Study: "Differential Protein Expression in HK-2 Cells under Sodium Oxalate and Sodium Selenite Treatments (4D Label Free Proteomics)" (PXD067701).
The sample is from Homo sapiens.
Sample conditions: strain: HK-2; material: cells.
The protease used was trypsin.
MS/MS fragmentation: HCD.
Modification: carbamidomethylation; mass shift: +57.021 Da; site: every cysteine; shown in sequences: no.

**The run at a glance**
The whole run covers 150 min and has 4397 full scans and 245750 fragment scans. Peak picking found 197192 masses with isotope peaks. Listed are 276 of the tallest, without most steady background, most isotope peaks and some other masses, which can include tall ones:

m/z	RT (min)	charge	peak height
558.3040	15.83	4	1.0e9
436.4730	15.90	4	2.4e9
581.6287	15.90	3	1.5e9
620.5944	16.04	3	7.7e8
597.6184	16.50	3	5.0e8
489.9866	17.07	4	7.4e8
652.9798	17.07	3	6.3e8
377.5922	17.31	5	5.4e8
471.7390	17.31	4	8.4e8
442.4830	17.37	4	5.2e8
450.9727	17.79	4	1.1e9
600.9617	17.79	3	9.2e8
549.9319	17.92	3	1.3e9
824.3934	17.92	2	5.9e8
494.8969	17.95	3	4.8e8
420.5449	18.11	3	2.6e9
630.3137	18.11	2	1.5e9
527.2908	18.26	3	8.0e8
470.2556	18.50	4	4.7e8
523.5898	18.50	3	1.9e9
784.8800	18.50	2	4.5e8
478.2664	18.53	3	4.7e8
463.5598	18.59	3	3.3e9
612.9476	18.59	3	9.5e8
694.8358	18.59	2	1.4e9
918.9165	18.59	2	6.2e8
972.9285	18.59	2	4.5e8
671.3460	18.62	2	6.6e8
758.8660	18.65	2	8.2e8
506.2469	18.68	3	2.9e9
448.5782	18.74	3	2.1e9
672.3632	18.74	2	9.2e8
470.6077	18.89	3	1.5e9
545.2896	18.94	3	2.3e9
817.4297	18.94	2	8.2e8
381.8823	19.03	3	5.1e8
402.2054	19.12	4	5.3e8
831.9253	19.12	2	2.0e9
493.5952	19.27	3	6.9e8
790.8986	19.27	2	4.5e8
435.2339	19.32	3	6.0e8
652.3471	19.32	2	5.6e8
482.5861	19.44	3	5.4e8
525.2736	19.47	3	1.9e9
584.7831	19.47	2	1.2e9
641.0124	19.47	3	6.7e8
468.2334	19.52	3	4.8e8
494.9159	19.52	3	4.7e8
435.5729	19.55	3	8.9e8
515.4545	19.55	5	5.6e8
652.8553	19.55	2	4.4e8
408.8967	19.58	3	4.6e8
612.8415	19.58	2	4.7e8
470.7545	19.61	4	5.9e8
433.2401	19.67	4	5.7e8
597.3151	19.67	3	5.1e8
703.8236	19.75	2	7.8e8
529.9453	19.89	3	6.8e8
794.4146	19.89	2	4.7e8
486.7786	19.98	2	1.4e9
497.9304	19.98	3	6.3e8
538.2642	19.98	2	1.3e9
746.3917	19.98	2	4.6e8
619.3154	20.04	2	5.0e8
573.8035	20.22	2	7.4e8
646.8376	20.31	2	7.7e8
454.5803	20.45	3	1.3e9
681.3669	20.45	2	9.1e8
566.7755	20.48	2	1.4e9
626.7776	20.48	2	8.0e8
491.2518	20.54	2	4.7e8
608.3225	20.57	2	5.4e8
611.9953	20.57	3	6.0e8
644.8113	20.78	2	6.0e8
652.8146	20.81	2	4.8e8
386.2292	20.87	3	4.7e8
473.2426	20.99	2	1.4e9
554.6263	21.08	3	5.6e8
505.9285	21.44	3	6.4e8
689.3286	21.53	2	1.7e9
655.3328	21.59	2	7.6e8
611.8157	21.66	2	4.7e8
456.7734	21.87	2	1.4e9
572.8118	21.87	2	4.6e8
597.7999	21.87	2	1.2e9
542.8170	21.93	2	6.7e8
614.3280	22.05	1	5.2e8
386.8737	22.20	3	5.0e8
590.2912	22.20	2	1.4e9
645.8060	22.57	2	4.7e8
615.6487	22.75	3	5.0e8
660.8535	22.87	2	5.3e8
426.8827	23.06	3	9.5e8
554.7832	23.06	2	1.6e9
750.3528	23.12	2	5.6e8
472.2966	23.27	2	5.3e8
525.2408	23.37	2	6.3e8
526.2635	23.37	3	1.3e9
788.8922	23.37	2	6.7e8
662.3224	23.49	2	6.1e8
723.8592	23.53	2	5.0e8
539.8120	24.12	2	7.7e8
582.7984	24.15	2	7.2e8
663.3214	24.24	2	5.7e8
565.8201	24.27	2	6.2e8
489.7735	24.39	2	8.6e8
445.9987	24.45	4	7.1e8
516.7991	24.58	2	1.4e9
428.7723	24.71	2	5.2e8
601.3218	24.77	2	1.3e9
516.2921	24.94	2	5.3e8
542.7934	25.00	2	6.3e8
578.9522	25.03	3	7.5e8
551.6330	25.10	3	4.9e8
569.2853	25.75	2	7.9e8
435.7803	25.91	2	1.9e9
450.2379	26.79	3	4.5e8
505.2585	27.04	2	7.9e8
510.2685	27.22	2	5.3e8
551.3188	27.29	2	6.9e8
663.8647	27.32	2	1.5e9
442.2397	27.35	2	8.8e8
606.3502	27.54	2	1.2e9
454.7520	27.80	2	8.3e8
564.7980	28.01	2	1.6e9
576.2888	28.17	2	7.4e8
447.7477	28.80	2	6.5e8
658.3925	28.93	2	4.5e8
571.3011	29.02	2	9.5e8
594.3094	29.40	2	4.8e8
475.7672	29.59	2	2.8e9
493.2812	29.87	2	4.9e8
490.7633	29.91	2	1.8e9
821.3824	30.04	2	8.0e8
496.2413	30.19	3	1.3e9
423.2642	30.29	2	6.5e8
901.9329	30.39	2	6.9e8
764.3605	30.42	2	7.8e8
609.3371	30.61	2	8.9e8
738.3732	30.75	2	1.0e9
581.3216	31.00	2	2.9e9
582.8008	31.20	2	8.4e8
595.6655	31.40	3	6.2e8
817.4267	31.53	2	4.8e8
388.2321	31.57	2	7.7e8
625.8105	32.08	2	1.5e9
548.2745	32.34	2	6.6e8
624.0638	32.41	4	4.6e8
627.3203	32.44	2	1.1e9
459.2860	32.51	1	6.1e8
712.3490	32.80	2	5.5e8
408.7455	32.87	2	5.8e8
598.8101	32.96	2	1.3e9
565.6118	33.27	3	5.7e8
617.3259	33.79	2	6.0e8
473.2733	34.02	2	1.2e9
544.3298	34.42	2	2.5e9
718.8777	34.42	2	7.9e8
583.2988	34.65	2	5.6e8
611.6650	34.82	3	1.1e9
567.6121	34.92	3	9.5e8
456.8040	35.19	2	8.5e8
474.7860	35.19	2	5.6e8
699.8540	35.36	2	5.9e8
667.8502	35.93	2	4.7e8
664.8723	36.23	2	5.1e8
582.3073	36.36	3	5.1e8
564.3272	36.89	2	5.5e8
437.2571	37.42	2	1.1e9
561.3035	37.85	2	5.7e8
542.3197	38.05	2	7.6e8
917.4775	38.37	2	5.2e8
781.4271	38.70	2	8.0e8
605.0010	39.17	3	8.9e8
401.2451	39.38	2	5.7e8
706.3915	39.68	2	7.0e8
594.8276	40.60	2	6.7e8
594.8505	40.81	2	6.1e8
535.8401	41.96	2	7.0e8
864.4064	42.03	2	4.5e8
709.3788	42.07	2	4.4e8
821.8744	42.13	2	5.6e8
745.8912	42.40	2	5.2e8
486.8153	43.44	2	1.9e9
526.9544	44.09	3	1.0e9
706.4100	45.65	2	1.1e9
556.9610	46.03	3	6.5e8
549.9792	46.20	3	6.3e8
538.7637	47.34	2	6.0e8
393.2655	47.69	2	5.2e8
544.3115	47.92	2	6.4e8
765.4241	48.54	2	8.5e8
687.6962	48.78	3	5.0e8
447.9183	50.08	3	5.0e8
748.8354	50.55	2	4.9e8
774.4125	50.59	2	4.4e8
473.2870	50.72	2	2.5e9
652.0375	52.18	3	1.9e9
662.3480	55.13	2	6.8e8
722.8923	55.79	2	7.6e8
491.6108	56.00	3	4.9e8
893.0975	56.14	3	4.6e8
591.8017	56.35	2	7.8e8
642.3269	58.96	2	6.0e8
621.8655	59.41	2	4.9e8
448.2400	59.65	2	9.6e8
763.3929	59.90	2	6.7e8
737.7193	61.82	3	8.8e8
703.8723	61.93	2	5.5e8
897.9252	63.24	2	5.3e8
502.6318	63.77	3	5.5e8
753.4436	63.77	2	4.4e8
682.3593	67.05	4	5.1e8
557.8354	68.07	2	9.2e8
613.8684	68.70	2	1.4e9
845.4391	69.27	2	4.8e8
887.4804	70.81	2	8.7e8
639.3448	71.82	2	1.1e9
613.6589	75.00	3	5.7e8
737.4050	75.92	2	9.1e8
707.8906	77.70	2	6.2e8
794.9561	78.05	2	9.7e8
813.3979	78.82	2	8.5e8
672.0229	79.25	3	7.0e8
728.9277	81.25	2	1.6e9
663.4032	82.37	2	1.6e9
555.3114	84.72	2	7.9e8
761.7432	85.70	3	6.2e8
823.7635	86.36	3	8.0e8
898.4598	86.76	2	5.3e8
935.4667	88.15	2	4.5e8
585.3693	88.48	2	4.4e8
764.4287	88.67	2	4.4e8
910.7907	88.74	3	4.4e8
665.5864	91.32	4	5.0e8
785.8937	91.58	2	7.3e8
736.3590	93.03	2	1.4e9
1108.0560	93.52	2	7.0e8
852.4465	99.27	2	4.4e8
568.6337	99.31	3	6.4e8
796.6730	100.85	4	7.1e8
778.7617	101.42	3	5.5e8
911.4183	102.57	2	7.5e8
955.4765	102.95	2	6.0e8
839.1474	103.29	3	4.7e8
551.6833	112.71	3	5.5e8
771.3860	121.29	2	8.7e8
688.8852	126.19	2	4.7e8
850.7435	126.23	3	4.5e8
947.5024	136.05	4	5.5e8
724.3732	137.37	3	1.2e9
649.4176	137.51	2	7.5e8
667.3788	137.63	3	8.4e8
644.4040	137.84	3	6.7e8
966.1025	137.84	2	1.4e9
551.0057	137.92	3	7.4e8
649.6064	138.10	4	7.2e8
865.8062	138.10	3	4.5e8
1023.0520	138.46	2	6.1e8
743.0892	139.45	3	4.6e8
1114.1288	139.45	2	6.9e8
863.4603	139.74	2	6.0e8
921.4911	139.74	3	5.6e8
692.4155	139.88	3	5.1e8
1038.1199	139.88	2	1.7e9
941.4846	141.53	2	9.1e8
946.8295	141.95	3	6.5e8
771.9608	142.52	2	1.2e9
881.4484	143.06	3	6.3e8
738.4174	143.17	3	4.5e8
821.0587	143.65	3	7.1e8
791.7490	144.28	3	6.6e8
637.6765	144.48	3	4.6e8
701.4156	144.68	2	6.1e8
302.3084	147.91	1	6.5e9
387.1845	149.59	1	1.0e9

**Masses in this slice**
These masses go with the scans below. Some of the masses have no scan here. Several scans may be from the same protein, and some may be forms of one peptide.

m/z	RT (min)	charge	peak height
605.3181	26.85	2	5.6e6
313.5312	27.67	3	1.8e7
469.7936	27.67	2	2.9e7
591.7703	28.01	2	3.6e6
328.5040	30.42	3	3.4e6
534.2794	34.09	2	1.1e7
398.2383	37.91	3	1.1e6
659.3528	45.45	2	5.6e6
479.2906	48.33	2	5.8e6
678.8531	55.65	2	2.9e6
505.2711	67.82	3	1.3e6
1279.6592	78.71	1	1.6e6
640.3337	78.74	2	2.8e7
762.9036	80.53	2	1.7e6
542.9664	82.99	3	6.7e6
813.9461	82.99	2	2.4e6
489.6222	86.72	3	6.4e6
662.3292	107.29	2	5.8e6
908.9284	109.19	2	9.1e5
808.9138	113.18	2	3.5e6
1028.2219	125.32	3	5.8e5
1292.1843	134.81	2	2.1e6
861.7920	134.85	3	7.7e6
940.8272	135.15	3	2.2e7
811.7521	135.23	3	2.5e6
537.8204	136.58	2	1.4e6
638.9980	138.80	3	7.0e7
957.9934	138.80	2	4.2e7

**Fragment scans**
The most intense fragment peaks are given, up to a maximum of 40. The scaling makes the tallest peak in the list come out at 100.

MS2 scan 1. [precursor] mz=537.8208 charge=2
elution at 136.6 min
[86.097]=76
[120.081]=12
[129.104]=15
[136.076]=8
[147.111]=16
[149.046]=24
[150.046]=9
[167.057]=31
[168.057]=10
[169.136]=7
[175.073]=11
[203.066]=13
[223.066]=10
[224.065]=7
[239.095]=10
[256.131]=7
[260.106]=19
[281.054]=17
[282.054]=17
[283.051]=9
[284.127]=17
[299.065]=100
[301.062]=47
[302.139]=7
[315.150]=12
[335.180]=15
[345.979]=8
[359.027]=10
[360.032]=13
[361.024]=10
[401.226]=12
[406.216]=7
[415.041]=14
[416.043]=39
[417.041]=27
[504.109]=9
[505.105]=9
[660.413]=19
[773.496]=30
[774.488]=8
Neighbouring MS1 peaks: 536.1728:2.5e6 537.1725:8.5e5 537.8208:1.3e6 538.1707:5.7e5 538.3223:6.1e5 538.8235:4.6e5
Best candidate: DSVLTWLLK, probability 0.99
Marked peaks: {"L/I immonium": 86.10, "y6": 773.50, "y5": 660.41, "b3-H2O": 284.13, "y1": 147.11, "y1-H2O": 129.10, "b2": 203.07, "a2": 175.07, "b3": 302.14}

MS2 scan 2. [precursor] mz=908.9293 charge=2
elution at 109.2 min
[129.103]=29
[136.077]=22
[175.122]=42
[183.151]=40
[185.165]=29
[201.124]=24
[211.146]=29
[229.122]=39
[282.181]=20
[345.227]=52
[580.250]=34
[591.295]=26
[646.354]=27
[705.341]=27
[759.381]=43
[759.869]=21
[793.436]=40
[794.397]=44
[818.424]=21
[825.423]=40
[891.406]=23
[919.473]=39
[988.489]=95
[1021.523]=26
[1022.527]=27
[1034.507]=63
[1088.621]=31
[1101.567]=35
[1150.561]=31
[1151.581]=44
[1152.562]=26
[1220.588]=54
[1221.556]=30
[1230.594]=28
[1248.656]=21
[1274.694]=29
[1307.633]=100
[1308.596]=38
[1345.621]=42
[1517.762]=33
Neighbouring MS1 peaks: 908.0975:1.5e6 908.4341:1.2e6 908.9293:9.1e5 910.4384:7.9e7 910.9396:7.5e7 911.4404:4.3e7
Best candidate: GEDGLDEIYSFSESLR, probability 0.90
Marked peaks: {"y8": 988.49, "y1": 175.12, "y11": 1345.62, "y7": 825.42, "y9": 1101.57, "y10": 1230.59, "Y immonium": 136.08}

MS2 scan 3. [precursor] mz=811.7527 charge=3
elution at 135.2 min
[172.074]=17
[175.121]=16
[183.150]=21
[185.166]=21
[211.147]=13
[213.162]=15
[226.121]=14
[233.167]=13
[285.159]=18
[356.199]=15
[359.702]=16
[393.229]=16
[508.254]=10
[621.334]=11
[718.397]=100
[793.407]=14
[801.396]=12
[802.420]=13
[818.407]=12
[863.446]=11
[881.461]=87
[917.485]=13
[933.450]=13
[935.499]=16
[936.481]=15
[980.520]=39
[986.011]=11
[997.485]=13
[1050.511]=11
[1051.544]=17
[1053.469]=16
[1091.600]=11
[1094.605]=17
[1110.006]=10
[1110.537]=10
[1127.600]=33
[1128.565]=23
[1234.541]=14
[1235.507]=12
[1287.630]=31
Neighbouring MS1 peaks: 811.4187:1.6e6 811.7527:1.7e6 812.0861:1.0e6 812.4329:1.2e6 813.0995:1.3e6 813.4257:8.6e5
Best candidate: GEGDLSQLSKQYSSRDLPSHTK, probability 0.45
Marked peaks: {"y10": 1127.60, "y5(2+)": 285.16, "y8-H2O": 935.50, "y8-NH3": 936.48, "b10-H2O": 997.49, "b10(2+)": 508.25, "y10-NH3": 1110.54}

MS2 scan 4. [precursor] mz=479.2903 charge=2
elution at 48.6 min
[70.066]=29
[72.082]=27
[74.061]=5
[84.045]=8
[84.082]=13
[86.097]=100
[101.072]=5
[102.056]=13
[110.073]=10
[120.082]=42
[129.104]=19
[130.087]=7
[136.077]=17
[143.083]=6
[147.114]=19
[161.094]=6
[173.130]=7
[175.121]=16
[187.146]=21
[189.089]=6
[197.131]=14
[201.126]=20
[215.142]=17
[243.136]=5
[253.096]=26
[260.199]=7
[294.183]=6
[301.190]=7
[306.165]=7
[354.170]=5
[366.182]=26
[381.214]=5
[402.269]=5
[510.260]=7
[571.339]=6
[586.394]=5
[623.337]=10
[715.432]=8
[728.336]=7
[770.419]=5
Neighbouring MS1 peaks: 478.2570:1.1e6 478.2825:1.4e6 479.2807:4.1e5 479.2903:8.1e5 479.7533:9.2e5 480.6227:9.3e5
Best candidate: EIEALAALK, probability 0.85
Marked peaks: {"L/I immonium": 86.10, "y1": 147.11, "y1-H2O": 129.10, "a2": 215.14, "a1": 102.06, "K-NH3 immonium": 84.08, "E-H2O immonium": 84.05, "y7": 715.43, "y1-NH3": 130.09, "y2": 260.20, "y6": 586.39, "y4": 402.27, "b2": 243.14, "b3-H2O": 354.17}

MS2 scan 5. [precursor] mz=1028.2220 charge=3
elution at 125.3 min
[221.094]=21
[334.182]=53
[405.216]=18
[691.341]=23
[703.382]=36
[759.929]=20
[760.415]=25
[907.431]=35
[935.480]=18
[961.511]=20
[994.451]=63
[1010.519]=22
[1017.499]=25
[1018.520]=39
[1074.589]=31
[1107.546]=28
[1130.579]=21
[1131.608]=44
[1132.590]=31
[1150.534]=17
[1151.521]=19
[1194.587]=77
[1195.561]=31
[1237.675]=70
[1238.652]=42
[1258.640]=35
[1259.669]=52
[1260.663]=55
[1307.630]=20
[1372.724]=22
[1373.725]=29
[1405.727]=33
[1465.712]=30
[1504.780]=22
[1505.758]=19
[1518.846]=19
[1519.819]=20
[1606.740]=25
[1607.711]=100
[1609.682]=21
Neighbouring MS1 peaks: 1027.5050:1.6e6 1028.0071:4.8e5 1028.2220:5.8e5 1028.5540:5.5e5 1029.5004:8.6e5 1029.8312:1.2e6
Best candidate: VAQDSPHLILYPAIVGTISLSSESQASGNK, probability 0.90
Marked peaks: {"y12": 1194.59, "b11": 1237.68, "y10": 994.45, "b13(2+)": 703.38, "y9": 907.43, "b13": 1405.73, "b10": 1074.59, "y15": 1465.71, "y11": 1107.55, "y7": 691.34, "b14(2+)": 759.93, "b9": 961.51, "y13": 1307.63, "b14": 1518.85, "y4": 405.22}

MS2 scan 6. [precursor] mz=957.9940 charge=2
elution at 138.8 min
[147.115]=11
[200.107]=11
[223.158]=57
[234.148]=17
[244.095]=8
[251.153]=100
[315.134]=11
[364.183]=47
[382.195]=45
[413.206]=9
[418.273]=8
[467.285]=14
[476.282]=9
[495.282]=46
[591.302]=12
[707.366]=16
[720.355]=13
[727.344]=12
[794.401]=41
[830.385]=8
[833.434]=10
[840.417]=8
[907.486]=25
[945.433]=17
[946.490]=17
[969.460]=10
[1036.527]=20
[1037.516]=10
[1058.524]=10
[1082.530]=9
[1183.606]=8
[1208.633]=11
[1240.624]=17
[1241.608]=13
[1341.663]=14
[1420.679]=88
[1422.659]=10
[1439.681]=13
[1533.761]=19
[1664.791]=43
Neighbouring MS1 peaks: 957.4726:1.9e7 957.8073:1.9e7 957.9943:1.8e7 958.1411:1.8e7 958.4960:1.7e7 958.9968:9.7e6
Best candidate: HLMLPDFDLLEDIESK, probability 0.99
Marked peaks: {"b2": 251.15, "y12": 1420.68, "a2": 223.16, "b3-H2O": 364.18, "b4": 495.28, "b3": 382.20, "y14": 1664.79, "y13": 1533.76, "y2": 234.15, "y8": 946.49, "b6": 707.37, "a4": 467.29, "y6": 720.36, "b12": 1439.68, "y5": 591.30, "y10": 1208.63, "y1": 147.12, "b8": 969.46, "y7": 833.43, "b9": 1082.53, "y4": 476.28}

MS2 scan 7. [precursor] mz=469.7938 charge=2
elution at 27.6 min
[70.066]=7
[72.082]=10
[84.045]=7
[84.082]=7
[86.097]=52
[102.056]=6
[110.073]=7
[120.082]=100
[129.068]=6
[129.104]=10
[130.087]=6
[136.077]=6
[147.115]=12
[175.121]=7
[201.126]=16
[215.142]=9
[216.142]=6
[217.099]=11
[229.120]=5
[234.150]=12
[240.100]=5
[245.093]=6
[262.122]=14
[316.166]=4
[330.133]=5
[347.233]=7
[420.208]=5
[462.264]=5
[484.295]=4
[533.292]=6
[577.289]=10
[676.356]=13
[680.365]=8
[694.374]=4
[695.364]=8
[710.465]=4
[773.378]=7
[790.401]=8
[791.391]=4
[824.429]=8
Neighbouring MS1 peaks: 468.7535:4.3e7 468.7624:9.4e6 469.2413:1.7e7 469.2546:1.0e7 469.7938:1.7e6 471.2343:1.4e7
Best candidate: DIIIHSLK, probability 0.55
Marked peaks: {"L/I immonium": 86.10, "a2": 201.13, "y1": 147.12, "y1-H2O": 129.10, "H immonium": 110.07, "K-NH3 immonium": 84.08, "y3": 347.23, "y1-NH3": 130.09, "b2": 229.12, "y6": 710.47, "y4": 484.30}

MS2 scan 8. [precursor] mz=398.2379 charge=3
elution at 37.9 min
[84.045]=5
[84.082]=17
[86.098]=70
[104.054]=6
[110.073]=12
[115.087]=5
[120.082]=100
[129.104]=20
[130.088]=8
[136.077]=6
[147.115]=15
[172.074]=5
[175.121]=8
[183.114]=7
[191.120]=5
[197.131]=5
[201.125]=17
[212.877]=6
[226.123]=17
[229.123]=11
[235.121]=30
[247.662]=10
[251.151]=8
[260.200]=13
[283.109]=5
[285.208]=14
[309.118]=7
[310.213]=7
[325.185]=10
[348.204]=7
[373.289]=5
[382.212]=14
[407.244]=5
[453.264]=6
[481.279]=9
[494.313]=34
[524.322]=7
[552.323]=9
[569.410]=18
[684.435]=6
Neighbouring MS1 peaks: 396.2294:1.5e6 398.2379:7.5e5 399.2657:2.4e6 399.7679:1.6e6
Best candidate: PQVGVAFPHIK, probability 0.99
Marked peaks: {"F immonium": 120.08, "L/I immonium": 86.10, "y4": 494.31, "internal PH": 235.12, "y1-H2O": 129.10, "b2": 226.12, "K-NH3 immonium": 84.08, "y1": 147.12, "b4": 382.21, "y2": 260.20, "H immonium": 110.07, "y4(2+)": 247.66, "b3": 325.19, "b6": 552.32, "b5": 481.28, "internal HI": 251.15, "y1-NH3": 130.09, "y6-NH3(2+)": 348.20, "Q-NH3 immonium": 84.05}

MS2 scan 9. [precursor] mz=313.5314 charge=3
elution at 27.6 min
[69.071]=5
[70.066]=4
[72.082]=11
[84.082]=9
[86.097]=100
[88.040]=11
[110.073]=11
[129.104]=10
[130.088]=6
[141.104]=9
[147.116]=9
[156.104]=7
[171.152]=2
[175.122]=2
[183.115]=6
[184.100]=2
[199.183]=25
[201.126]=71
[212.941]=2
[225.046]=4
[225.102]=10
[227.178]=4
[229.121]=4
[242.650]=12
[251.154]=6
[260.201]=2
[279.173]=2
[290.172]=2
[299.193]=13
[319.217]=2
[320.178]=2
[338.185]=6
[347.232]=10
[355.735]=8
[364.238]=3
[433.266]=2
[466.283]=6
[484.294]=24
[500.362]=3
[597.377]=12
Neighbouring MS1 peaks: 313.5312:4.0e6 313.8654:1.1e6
Best candidate: DIIIHSLK, probability 0.99
Marked peaks: {"L/I immonium": 86.10, "a2": 201.13, "internal II-CO": 199.18, "y4": 484.29, "y5(2+)": 299.19, "y4(2+)": 242.65, "y5": 597.38, "a1": 88.04, "H immonium": 110.07, "y3": 347.23, "y1-H2O": 129.10, "internal HS": 225.10, "y1": 147.12, "K-NH3 immonium": 84.08, "y6(2+)": 355.74, "y4-H2O": 466.28, "internal IH": 251.15, "y1-NH3": 130.09, "internal IHS": 338.19, "internal II": 227.18, "b2": 229.12, "internal IIH": 364.24, "internal IHS-H2O": 320.18, "y2": 260.20}

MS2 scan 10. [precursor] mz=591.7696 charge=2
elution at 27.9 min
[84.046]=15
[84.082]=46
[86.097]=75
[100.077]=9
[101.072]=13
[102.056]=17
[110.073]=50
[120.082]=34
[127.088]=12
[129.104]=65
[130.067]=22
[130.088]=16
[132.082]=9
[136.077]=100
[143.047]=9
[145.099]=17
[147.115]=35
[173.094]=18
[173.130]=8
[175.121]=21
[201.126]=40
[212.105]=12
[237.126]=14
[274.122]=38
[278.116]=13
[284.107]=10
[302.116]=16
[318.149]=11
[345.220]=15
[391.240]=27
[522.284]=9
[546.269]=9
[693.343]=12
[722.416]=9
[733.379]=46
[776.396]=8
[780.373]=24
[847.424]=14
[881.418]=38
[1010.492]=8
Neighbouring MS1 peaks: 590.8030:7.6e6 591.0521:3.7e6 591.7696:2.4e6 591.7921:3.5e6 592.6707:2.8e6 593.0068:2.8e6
Best candidate: DWTSFNQER, probability 0.99
Marked peaks: {"a2": 274.12, "y7": 881.42, "F immonium": 120.08, "y6": 780.37, "y1": 175.12, "E immonium": 102.06, "b2": 302.12, "E-H2O immonium": 84.05, "Q immonium": 101.07, "y5": 693.34, "b2-H2O": 284.11, "y4": 546.27}

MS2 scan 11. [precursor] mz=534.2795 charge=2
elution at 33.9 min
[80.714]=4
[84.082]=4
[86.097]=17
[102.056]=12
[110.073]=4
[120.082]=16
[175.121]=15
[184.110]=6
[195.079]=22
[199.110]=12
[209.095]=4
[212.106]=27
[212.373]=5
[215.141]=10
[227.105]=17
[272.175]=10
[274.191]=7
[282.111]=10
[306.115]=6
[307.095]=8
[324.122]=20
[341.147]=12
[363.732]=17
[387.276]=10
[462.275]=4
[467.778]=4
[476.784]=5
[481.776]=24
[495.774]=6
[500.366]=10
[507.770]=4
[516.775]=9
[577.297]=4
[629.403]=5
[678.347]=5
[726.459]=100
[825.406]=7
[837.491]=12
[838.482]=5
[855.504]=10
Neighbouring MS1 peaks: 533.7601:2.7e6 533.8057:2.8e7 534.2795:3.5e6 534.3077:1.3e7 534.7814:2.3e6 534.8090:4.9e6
Best candidate: EIFTDLSSR, probability 0.90
Marked peaks: {"L/I immonium": 86.10, "F immonium": 120.08, "y1": 175.12, "a1": 102.06, "a2": 215.14, "y7": 825.41, "y6": 678.35, "y5": 577.30, "y4": 462.28}

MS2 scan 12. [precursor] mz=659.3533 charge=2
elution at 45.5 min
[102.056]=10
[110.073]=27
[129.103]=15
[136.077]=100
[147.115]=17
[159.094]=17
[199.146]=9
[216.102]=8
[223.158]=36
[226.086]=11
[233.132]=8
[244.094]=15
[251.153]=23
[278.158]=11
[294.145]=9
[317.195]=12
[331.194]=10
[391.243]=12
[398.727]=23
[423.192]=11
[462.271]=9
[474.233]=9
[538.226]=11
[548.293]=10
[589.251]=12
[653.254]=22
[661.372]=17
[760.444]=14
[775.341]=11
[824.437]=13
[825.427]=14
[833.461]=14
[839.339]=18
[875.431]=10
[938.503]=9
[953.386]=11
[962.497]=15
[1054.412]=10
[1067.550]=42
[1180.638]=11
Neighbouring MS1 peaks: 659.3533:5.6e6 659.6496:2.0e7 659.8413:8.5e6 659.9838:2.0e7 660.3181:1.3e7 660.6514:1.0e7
Best candidate: HIEIFTDLSSR, probability 0.90
Marked peaks: {"y9": 1067.55, "a2": 223.16, "H immonium": 110.07, "b2": 251.15, "y7": 825.43, "y10": 1180.64, "E immonium": 102.06, "y8": 938.50, "y4": 462.27}

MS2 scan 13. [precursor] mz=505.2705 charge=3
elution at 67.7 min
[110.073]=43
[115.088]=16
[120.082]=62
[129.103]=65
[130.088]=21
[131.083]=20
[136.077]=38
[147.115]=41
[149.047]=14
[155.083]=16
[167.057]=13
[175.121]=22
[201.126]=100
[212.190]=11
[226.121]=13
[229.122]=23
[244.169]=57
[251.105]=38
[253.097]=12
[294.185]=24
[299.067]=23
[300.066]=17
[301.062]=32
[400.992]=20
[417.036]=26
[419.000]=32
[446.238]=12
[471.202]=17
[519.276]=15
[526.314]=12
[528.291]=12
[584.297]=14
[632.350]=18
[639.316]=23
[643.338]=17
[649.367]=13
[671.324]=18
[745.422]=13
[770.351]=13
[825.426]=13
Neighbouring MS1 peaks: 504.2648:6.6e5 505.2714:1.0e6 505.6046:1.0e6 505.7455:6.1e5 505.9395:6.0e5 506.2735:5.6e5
Best candidate: DLTEKDYEILFK, probability 0.75
Marked peaks: {"a2": 201.13, "y1-H2O": 129.10, "F immonium": 120.08, "y1": 147.12, "Y immonium": 136.08, "y2": 294.19, "b2": 229.12, "y1-NH3": 130.09, "y10(2+)": 643.34}

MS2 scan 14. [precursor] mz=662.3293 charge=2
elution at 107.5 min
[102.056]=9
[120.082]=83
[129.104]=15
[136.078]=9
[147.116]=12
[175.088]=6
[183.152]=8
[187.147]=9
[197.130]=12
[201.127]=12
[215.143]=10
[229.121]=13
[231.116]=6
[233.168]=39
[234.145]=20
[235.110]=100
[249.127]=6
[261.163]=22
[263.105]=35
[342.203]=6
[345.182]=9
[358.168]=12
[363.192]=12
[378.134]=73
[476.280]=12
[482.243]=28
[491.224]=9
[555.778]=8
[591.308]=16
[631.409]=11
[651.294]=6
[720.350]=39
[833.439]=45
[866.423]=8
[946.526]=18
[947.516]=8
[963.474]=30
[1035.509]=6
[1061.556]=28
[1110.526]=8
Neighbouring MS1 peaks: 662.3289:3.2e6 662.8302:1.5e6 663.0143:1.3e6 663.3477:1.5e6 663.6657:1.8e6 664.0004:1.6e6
Compared with scan 6, this peptide measures about 591.33 Da lighter. Recurring here: that scan's y1, y2, y4, y5, y6 and y7. Shifted by that mass: that scan's b8 to 378.13 (b3 here).
Best candidate: DFDLLEDIESK, probability 0.99
Marked peaks: {"a2": 235.11, "F immonium": 120.08, "b3": 378.13, "y7": 833.44, "y6": 720.35, "b2": 263.11, "y9": 1061.56, "y2": 234.15, "y8": 946.53, "y5": 591.31, "y1-H2O": 129.10, "internal DL": 229.12, "y1": 147.12, "internal LED": 358.17, "y4": 476.28, "internal DL-CO": 201.13, "y3": 363.19, "E immonium": 102.06, "y3-H2O": 345.18, "b4": 491.22}

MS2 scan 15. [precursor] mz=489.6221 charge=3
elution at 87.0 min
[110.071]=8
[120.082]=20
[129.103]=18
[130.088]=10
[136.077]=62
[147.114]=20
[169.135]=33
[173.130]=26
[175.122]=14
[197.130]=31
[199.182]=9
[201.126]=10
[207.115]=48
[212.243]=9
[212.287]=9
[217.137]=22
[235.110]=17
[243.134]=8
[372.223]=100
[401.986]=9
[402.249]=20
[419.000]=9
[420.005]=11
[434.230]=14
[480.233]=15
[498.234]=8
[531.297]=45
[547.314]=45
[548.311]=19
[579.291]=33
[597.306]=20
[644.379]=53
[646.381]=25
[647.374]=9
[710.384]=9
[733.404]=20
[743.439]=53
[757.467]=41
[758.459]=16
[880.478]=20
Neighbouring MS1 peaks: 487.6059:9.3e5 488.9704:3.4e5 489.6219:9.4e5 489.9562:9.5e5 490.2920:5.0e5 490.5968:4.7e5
Best candidate: none found

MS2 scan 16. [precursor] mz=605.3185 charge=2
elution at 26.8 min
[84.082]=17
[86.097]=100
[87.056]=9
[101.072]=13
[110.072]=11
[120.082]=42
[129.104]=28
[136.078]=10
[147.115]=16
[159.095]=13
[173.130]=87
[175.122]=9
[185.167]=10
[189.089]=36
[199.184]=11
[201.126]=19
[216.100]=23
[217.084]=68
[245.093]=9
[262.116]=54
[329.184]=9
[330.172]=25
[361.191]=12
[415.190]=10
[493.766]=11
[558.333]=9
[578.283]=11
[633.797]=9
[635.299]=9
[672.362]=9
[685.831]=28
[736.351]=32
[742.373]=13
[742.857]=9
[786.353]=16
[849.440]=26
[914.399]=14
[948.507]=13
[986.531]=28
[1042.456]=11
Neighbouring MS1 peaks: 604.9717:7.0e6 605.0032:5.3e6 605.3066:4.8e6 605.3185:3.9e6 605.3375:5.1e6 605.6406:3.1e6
Best candidate: FNVLTTNTDGK, probability 0.99
Marked peaks: {"L/I immonium": 86.10, "b2": 262.12, "F immonium": 120.08, "y7": 736.35, "y1-H2O": 129.10, "y8": 849.44, "K-NH3 immonium": 84.08, "y1": 147.12, "y9": 948.51, "b3": 361.19, "b2-NH3": 245.09, "N immonium": 87.06, "y6": 635.30}

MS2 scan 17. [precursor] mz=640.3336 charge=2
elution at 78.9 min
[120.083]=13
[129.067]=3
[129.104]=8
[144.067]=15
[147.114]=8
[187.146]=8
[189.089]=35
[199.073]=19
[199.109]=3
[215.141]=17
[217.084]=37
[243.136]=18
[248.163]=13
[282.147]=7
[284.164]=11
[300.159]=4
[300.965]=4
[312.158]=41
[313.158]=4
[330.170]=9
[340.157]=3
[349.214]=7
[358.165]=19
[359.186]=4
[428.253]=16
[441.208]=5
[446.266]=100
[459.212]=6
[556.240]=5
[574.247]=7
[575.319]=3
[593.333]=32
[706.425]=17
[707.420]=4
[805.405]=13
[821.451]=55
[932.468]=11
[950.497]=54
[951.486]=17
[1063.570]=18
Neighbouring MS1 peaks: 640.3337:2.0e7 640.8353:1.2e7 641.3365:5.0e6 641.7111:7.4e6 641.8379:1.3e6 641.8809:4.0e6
Best candidate: DTLEDLFPTTK, probability 0.99
Marked peaks: {"y4": 446.27, "y7": 821.45, "y8": 950.50, "b3-H2O": 312.16, "b2": 217.08, "a2": 189.09, "y5": 593.33, "internal LED": 358.17, "b2-H2O": 199.07, "internal LE": 243.14, "y9": 1063.57, "y6": 706.43, "internal TL": 215.14, "y4-H2O": 428.25, "y2": 248.16, "F immonium": 120.08, "y8-H2O": 932.47, "b3": 330.17, "y1": 147.11, "y1-H2O": 129.10, "internal TL-CO": 187.15, "y3": 349.21, "internal PTT-H2O": 282.15, "b5": 574.25, "b4": 459.21, "b5-H2O": 556.24, "b4-H2O": 441.21, "internal PTT": 300.16, "y5-H2O": 575.32, "internal PT": 199.11}

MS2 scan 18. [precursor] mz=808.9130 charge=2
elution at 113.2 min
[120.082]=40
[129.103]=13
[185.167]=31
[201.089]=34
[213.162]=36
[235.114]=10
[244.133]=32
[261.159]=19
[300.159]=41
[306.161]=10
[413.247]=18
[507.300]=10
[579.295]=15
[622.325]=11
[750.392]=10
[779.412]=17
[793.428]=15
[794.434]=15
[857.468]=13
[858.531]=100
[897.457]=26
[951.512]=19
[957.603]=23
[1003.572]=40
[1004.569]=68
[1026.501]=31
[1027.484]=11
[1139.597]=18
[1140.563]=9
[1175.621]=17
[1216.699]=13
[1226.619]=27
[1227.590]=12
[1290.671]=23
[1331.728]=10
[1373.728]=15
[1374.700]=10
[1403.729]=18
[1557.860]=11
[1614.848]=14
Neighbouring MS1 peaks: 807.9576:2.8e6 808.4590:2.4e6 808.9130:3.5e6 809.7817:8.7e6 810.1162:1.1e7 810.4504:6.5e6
Best candidate: SGVFSLEFQDFVNK, probability 0.99
Marked peaks: {"F immonium": 120.08, "b3": 244.13, "y8": 1026.50, "y10": 1226.62, "y7": 897.46, "y2": 261.16, "y9": 1139.60, "y1-H2O": 129.10, "y5": 622.33, "y4": 507.30, "y6": 750.39}

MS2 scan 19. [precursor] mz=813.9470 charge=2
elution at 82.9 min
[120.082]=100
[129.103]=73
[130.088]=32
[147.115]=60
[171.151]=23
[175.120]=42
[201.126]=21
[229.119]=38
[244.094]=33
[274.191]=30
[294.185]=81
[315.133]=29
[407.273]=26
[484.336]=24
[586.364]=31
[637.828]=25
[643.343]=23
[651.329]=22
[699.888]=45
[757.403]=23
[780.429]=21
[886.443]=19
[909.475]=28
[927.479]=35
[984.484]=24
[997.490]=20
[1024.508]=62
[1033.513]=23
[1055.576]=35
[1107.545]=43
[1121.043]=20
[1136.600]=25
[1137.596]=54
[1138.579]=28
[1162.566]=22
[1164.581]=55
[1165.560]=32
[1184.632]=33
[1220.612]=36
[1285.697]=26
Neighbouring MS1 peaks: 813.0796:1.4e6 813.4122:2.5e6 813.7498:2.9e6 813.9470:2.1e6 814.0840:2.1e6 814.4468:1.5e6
Best candidate: LDLTEKDYEILFK, probability 0.99
Marked peaks: {"F immonium": 120.08, "y2": 294.19, "y1-H2O": 129.10, "y1": 147.12, "y11(2+)": 699.89, "b9": 1107.55, "b2": 229.12, "b10": 1220.61, "y7": 927.48, "y8": 1055.58, "y9": 1184.63, "y1-NH3": 130.09, "y7-H2O": 909.48, "y3": 407.27, "y10": 1285.70, "y10(2+)": 643.34, "y12(2+)": 757.40, "a2": 201.13}

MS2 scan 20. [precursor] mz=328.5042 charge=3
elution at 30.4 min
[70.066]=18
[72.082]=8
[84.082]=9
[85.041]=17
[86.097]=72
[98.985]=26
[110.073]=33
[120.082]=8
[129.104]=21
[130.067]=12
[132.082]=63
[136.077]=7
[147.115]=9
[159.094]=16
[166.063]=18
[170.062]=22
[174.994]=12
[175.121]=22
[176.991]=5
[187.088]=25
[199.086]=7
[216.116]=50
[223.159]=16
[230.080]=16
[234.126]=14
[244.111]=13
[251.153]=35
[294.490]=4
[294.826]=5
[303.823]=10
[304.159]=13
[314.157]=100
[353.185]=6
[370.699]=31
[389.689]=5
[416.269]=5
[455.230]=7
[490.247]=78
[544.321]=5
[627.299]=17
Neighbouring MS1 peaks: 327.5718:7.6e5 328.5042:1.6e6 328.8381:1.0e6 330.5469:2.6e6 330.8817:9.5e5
Best candidate: GWLHWER, probability 0.99
Marked peaks: {"y4(2+)": 314.16, "y3": 490.25, "L/I immonium": 86.10, "a2": 216.12, "internal LH": 251.15, "H immonium": 110.07, "y5(2+)": 370.70, "y1": 175.12, "internal LH-CO": 223.16, "W immonium": 159.09, "b2": 244.11, "y6-NH3(2+)": 455.23}

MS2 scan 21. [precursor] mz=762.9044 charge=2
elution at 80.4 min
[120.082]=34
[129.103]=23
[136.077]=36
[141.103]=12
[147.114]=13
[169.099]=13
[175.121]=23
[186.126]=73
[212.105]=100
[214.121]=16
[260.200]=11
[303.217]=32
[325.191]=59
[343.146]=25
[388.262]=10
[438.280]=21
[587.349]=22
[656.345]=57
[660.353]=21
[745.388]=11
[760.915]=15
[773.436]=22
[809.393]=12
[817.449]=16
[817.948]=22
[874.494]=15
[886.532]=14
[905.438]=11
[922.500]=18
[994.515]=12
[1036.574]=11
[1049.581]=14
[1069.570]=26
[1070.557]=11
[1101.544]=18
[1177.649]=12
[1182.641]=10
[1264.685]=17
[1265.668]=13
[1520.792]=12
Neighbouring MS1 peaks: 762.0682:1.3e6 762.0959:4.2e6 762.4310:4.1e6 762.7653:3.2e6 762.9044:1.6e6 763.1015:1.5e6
Best candidate: PNMLSPDPRELQK, probability 0.50
Marked peaks: {"b2": 212.11, "y9": 1069.57, "b3": 343.15, "y1-H2O": 129.10, "y1": 147.11, "y3": 388.26}

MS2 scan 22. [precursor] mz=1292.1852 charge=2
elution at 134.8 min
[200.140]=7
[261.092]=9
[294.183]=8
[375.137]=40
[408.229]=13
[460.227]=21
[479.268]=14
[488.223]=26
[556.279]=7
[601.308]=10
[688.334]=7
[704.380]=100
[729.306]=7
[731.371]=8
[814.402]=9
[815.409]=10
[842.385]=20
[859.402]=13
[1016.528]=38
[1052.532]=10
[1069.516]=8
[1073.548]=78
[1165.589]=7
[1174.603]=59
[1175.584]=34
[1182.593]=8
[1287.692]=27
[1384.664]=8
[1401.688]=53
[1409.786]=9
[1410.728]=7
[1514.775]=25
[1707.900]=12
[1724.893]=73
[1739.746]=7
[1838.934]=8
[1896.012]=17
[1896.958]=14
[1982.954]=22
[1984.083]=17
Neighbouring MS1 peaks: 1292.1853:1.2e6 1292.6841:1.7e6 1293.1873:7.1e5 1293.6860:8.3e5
Best candidate: MENILSGNPLLNLTGPSQPQANFK, probability 0.99
Marked peaks: {"y6": 704.38, "y10": 1073.55, "y11": 1174.60, "b3": 375.14, "y9": 1016.53, "y12": 1287.69, "b4": 488.22, "a4": 460.23, "b8-NH3": 842.39, "y18": 1896.01, "y4": 479.27, "y3": 408.23, "b8": 859.40, "y16-NH3": 1707.90, "y7-NH3": 815.41, "b10-NH3": 1052.53, "b5": 601.31, "b2": 261.09, "b13": 1409.79, "y2": 294.18, "b11-NH3": 1165.59, "b6": 688.33}

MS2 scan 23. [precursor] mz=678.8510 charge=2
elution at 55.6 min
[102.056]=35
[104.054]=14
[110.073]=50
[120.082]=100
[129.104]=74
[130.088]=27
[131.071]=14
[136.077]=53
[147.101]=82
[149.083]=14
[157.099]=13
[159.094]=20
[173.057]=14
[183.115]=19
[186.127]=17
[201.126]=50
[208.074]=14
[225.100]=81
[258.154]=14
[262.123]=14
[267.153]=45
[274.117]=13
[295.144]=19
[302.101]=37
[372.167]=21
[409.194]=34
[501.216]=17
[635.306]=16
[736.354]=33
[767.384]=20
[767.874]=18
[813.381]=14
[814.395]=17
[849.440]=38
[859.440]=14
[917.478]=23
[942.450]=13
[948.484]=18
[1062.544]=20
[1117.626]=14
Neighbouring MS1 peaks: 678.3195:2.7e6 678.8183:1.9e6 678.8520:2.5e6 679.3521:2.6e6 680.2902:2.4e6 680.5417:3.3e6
Compared with scan 16, this peptide measures about 147.07 Da heavier. Recurring here: that scan's y6, y7 and y8.
Best candidate: FFNVLTTNTDGK, probability 0.90
Marked peaks: {"F immonium": 120.08, "y1-H2O": 129.10, "a2": 267.15, "y8": 849.44, "b3": 409.19, "y7": 736.35, "y1-NH3": 130.09, "y10": 1062.54, "b2": 295.14, "y9": 948.48, "y2-H2O": 186.13, "y6": 635.31}

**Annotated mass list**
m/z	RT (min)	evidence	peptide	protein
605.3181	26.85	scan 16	FNVLTTNTDGK	GGH
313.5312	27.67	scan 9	DIIIHSLK	XRCC5
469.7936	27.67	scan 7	DIIIHSLK (uncertain)	XRCC5, if the peptide is right
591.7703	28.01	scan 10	DWTSFNQER	GLA
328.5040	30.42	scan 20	GWLHWER	GLA
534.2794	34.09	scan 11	EIFTDLSSR	XRCC5
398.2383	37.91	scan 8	PQVGVAFPHIK	XRCC5
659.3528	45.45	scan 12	HIEIFTDLSSR	XRCC5
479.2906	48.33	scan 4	EIEALAALK	KIF1C
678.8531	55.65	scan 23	FFNVLTTNTDGK	GGH
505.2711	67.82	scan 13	DLTEKDYEILFK (uncertain)	GGH, if the peptide is right
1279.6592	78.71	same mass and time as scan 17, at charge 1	DTLEDLFPTTK	XRCC5
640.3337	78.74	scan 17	DTLEDLFPTTK	XRCC5
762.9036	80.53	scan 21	PNMLSPDPRELQK (uncertain)	SMG1, if the peptide is right
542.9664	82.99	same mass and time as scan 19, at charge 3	LDLTEKDYEILFK	GGH
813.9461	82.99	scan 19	LDLTEKDYEILFK	GGH
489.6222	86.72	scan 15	unknown	-
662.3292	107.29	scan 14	DFDLLEDIESK	XRCC5
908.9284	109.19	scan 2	GEDGLDEIYSFSESLR	XRCC5
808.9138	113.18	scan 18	SGVFSLEFQDFVNK	MAP2K1
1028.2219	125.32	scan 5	VAQDSPHLILYPAIVGTISLSSESQASGNK	SMG1
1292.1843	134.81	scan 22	MENILSGNPLLNLTGPSQPQANFK	CWC15
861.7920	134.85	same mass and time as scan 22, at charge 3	MENILSGNPLLNLTGPSQPQANFK	CWC15
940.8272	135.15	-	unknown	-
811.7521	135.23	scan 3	GEGDLSQLSKQYSSRDLPSHTK (only a guess)	CWC15, if the peptide is right
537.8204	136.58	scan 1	DSVLTWLLK	KIF1C (or a close relative)
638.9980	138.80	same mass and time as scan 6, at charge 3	HLMLPDFDLLEDIESK	XRCC5
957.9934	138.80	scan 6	HLMLPDFDLLEDIESK	XRCC5

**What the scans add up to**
- Scans 1 and 4: 2 peptides of Kinesin-like protein KIF1C (KIF1C, O43896). These scans cover residues 302-310 and 770-778 of its 1103 residues. 1 of the peptides could also come from a close relative.
- Scans 2, 6, 8, 9, 11, 12, 14 and 17: 8 peptides of X-ray repair cross-complementing protein 5 (XRCC5, P13010). These scans cover residues 82-97, 131-141, 148-155, 217-232, 403-413 and 471-481 of its 732 residues. Scan 7 may belong here too.
- Scans 10 and 20: 2 peptides of Alpha-galactosidase A (GLA, P06280). These scans cover residues 43-49 and 244-252 of its 429 residues.
- Scans 16, 19 and 23: 3 peptides of Gamma-glutamyl hydrolase (GGH, Q92820). These scans cover residues 76-88 and 213-224 of its 318 residues. Scan 13 may belong here too.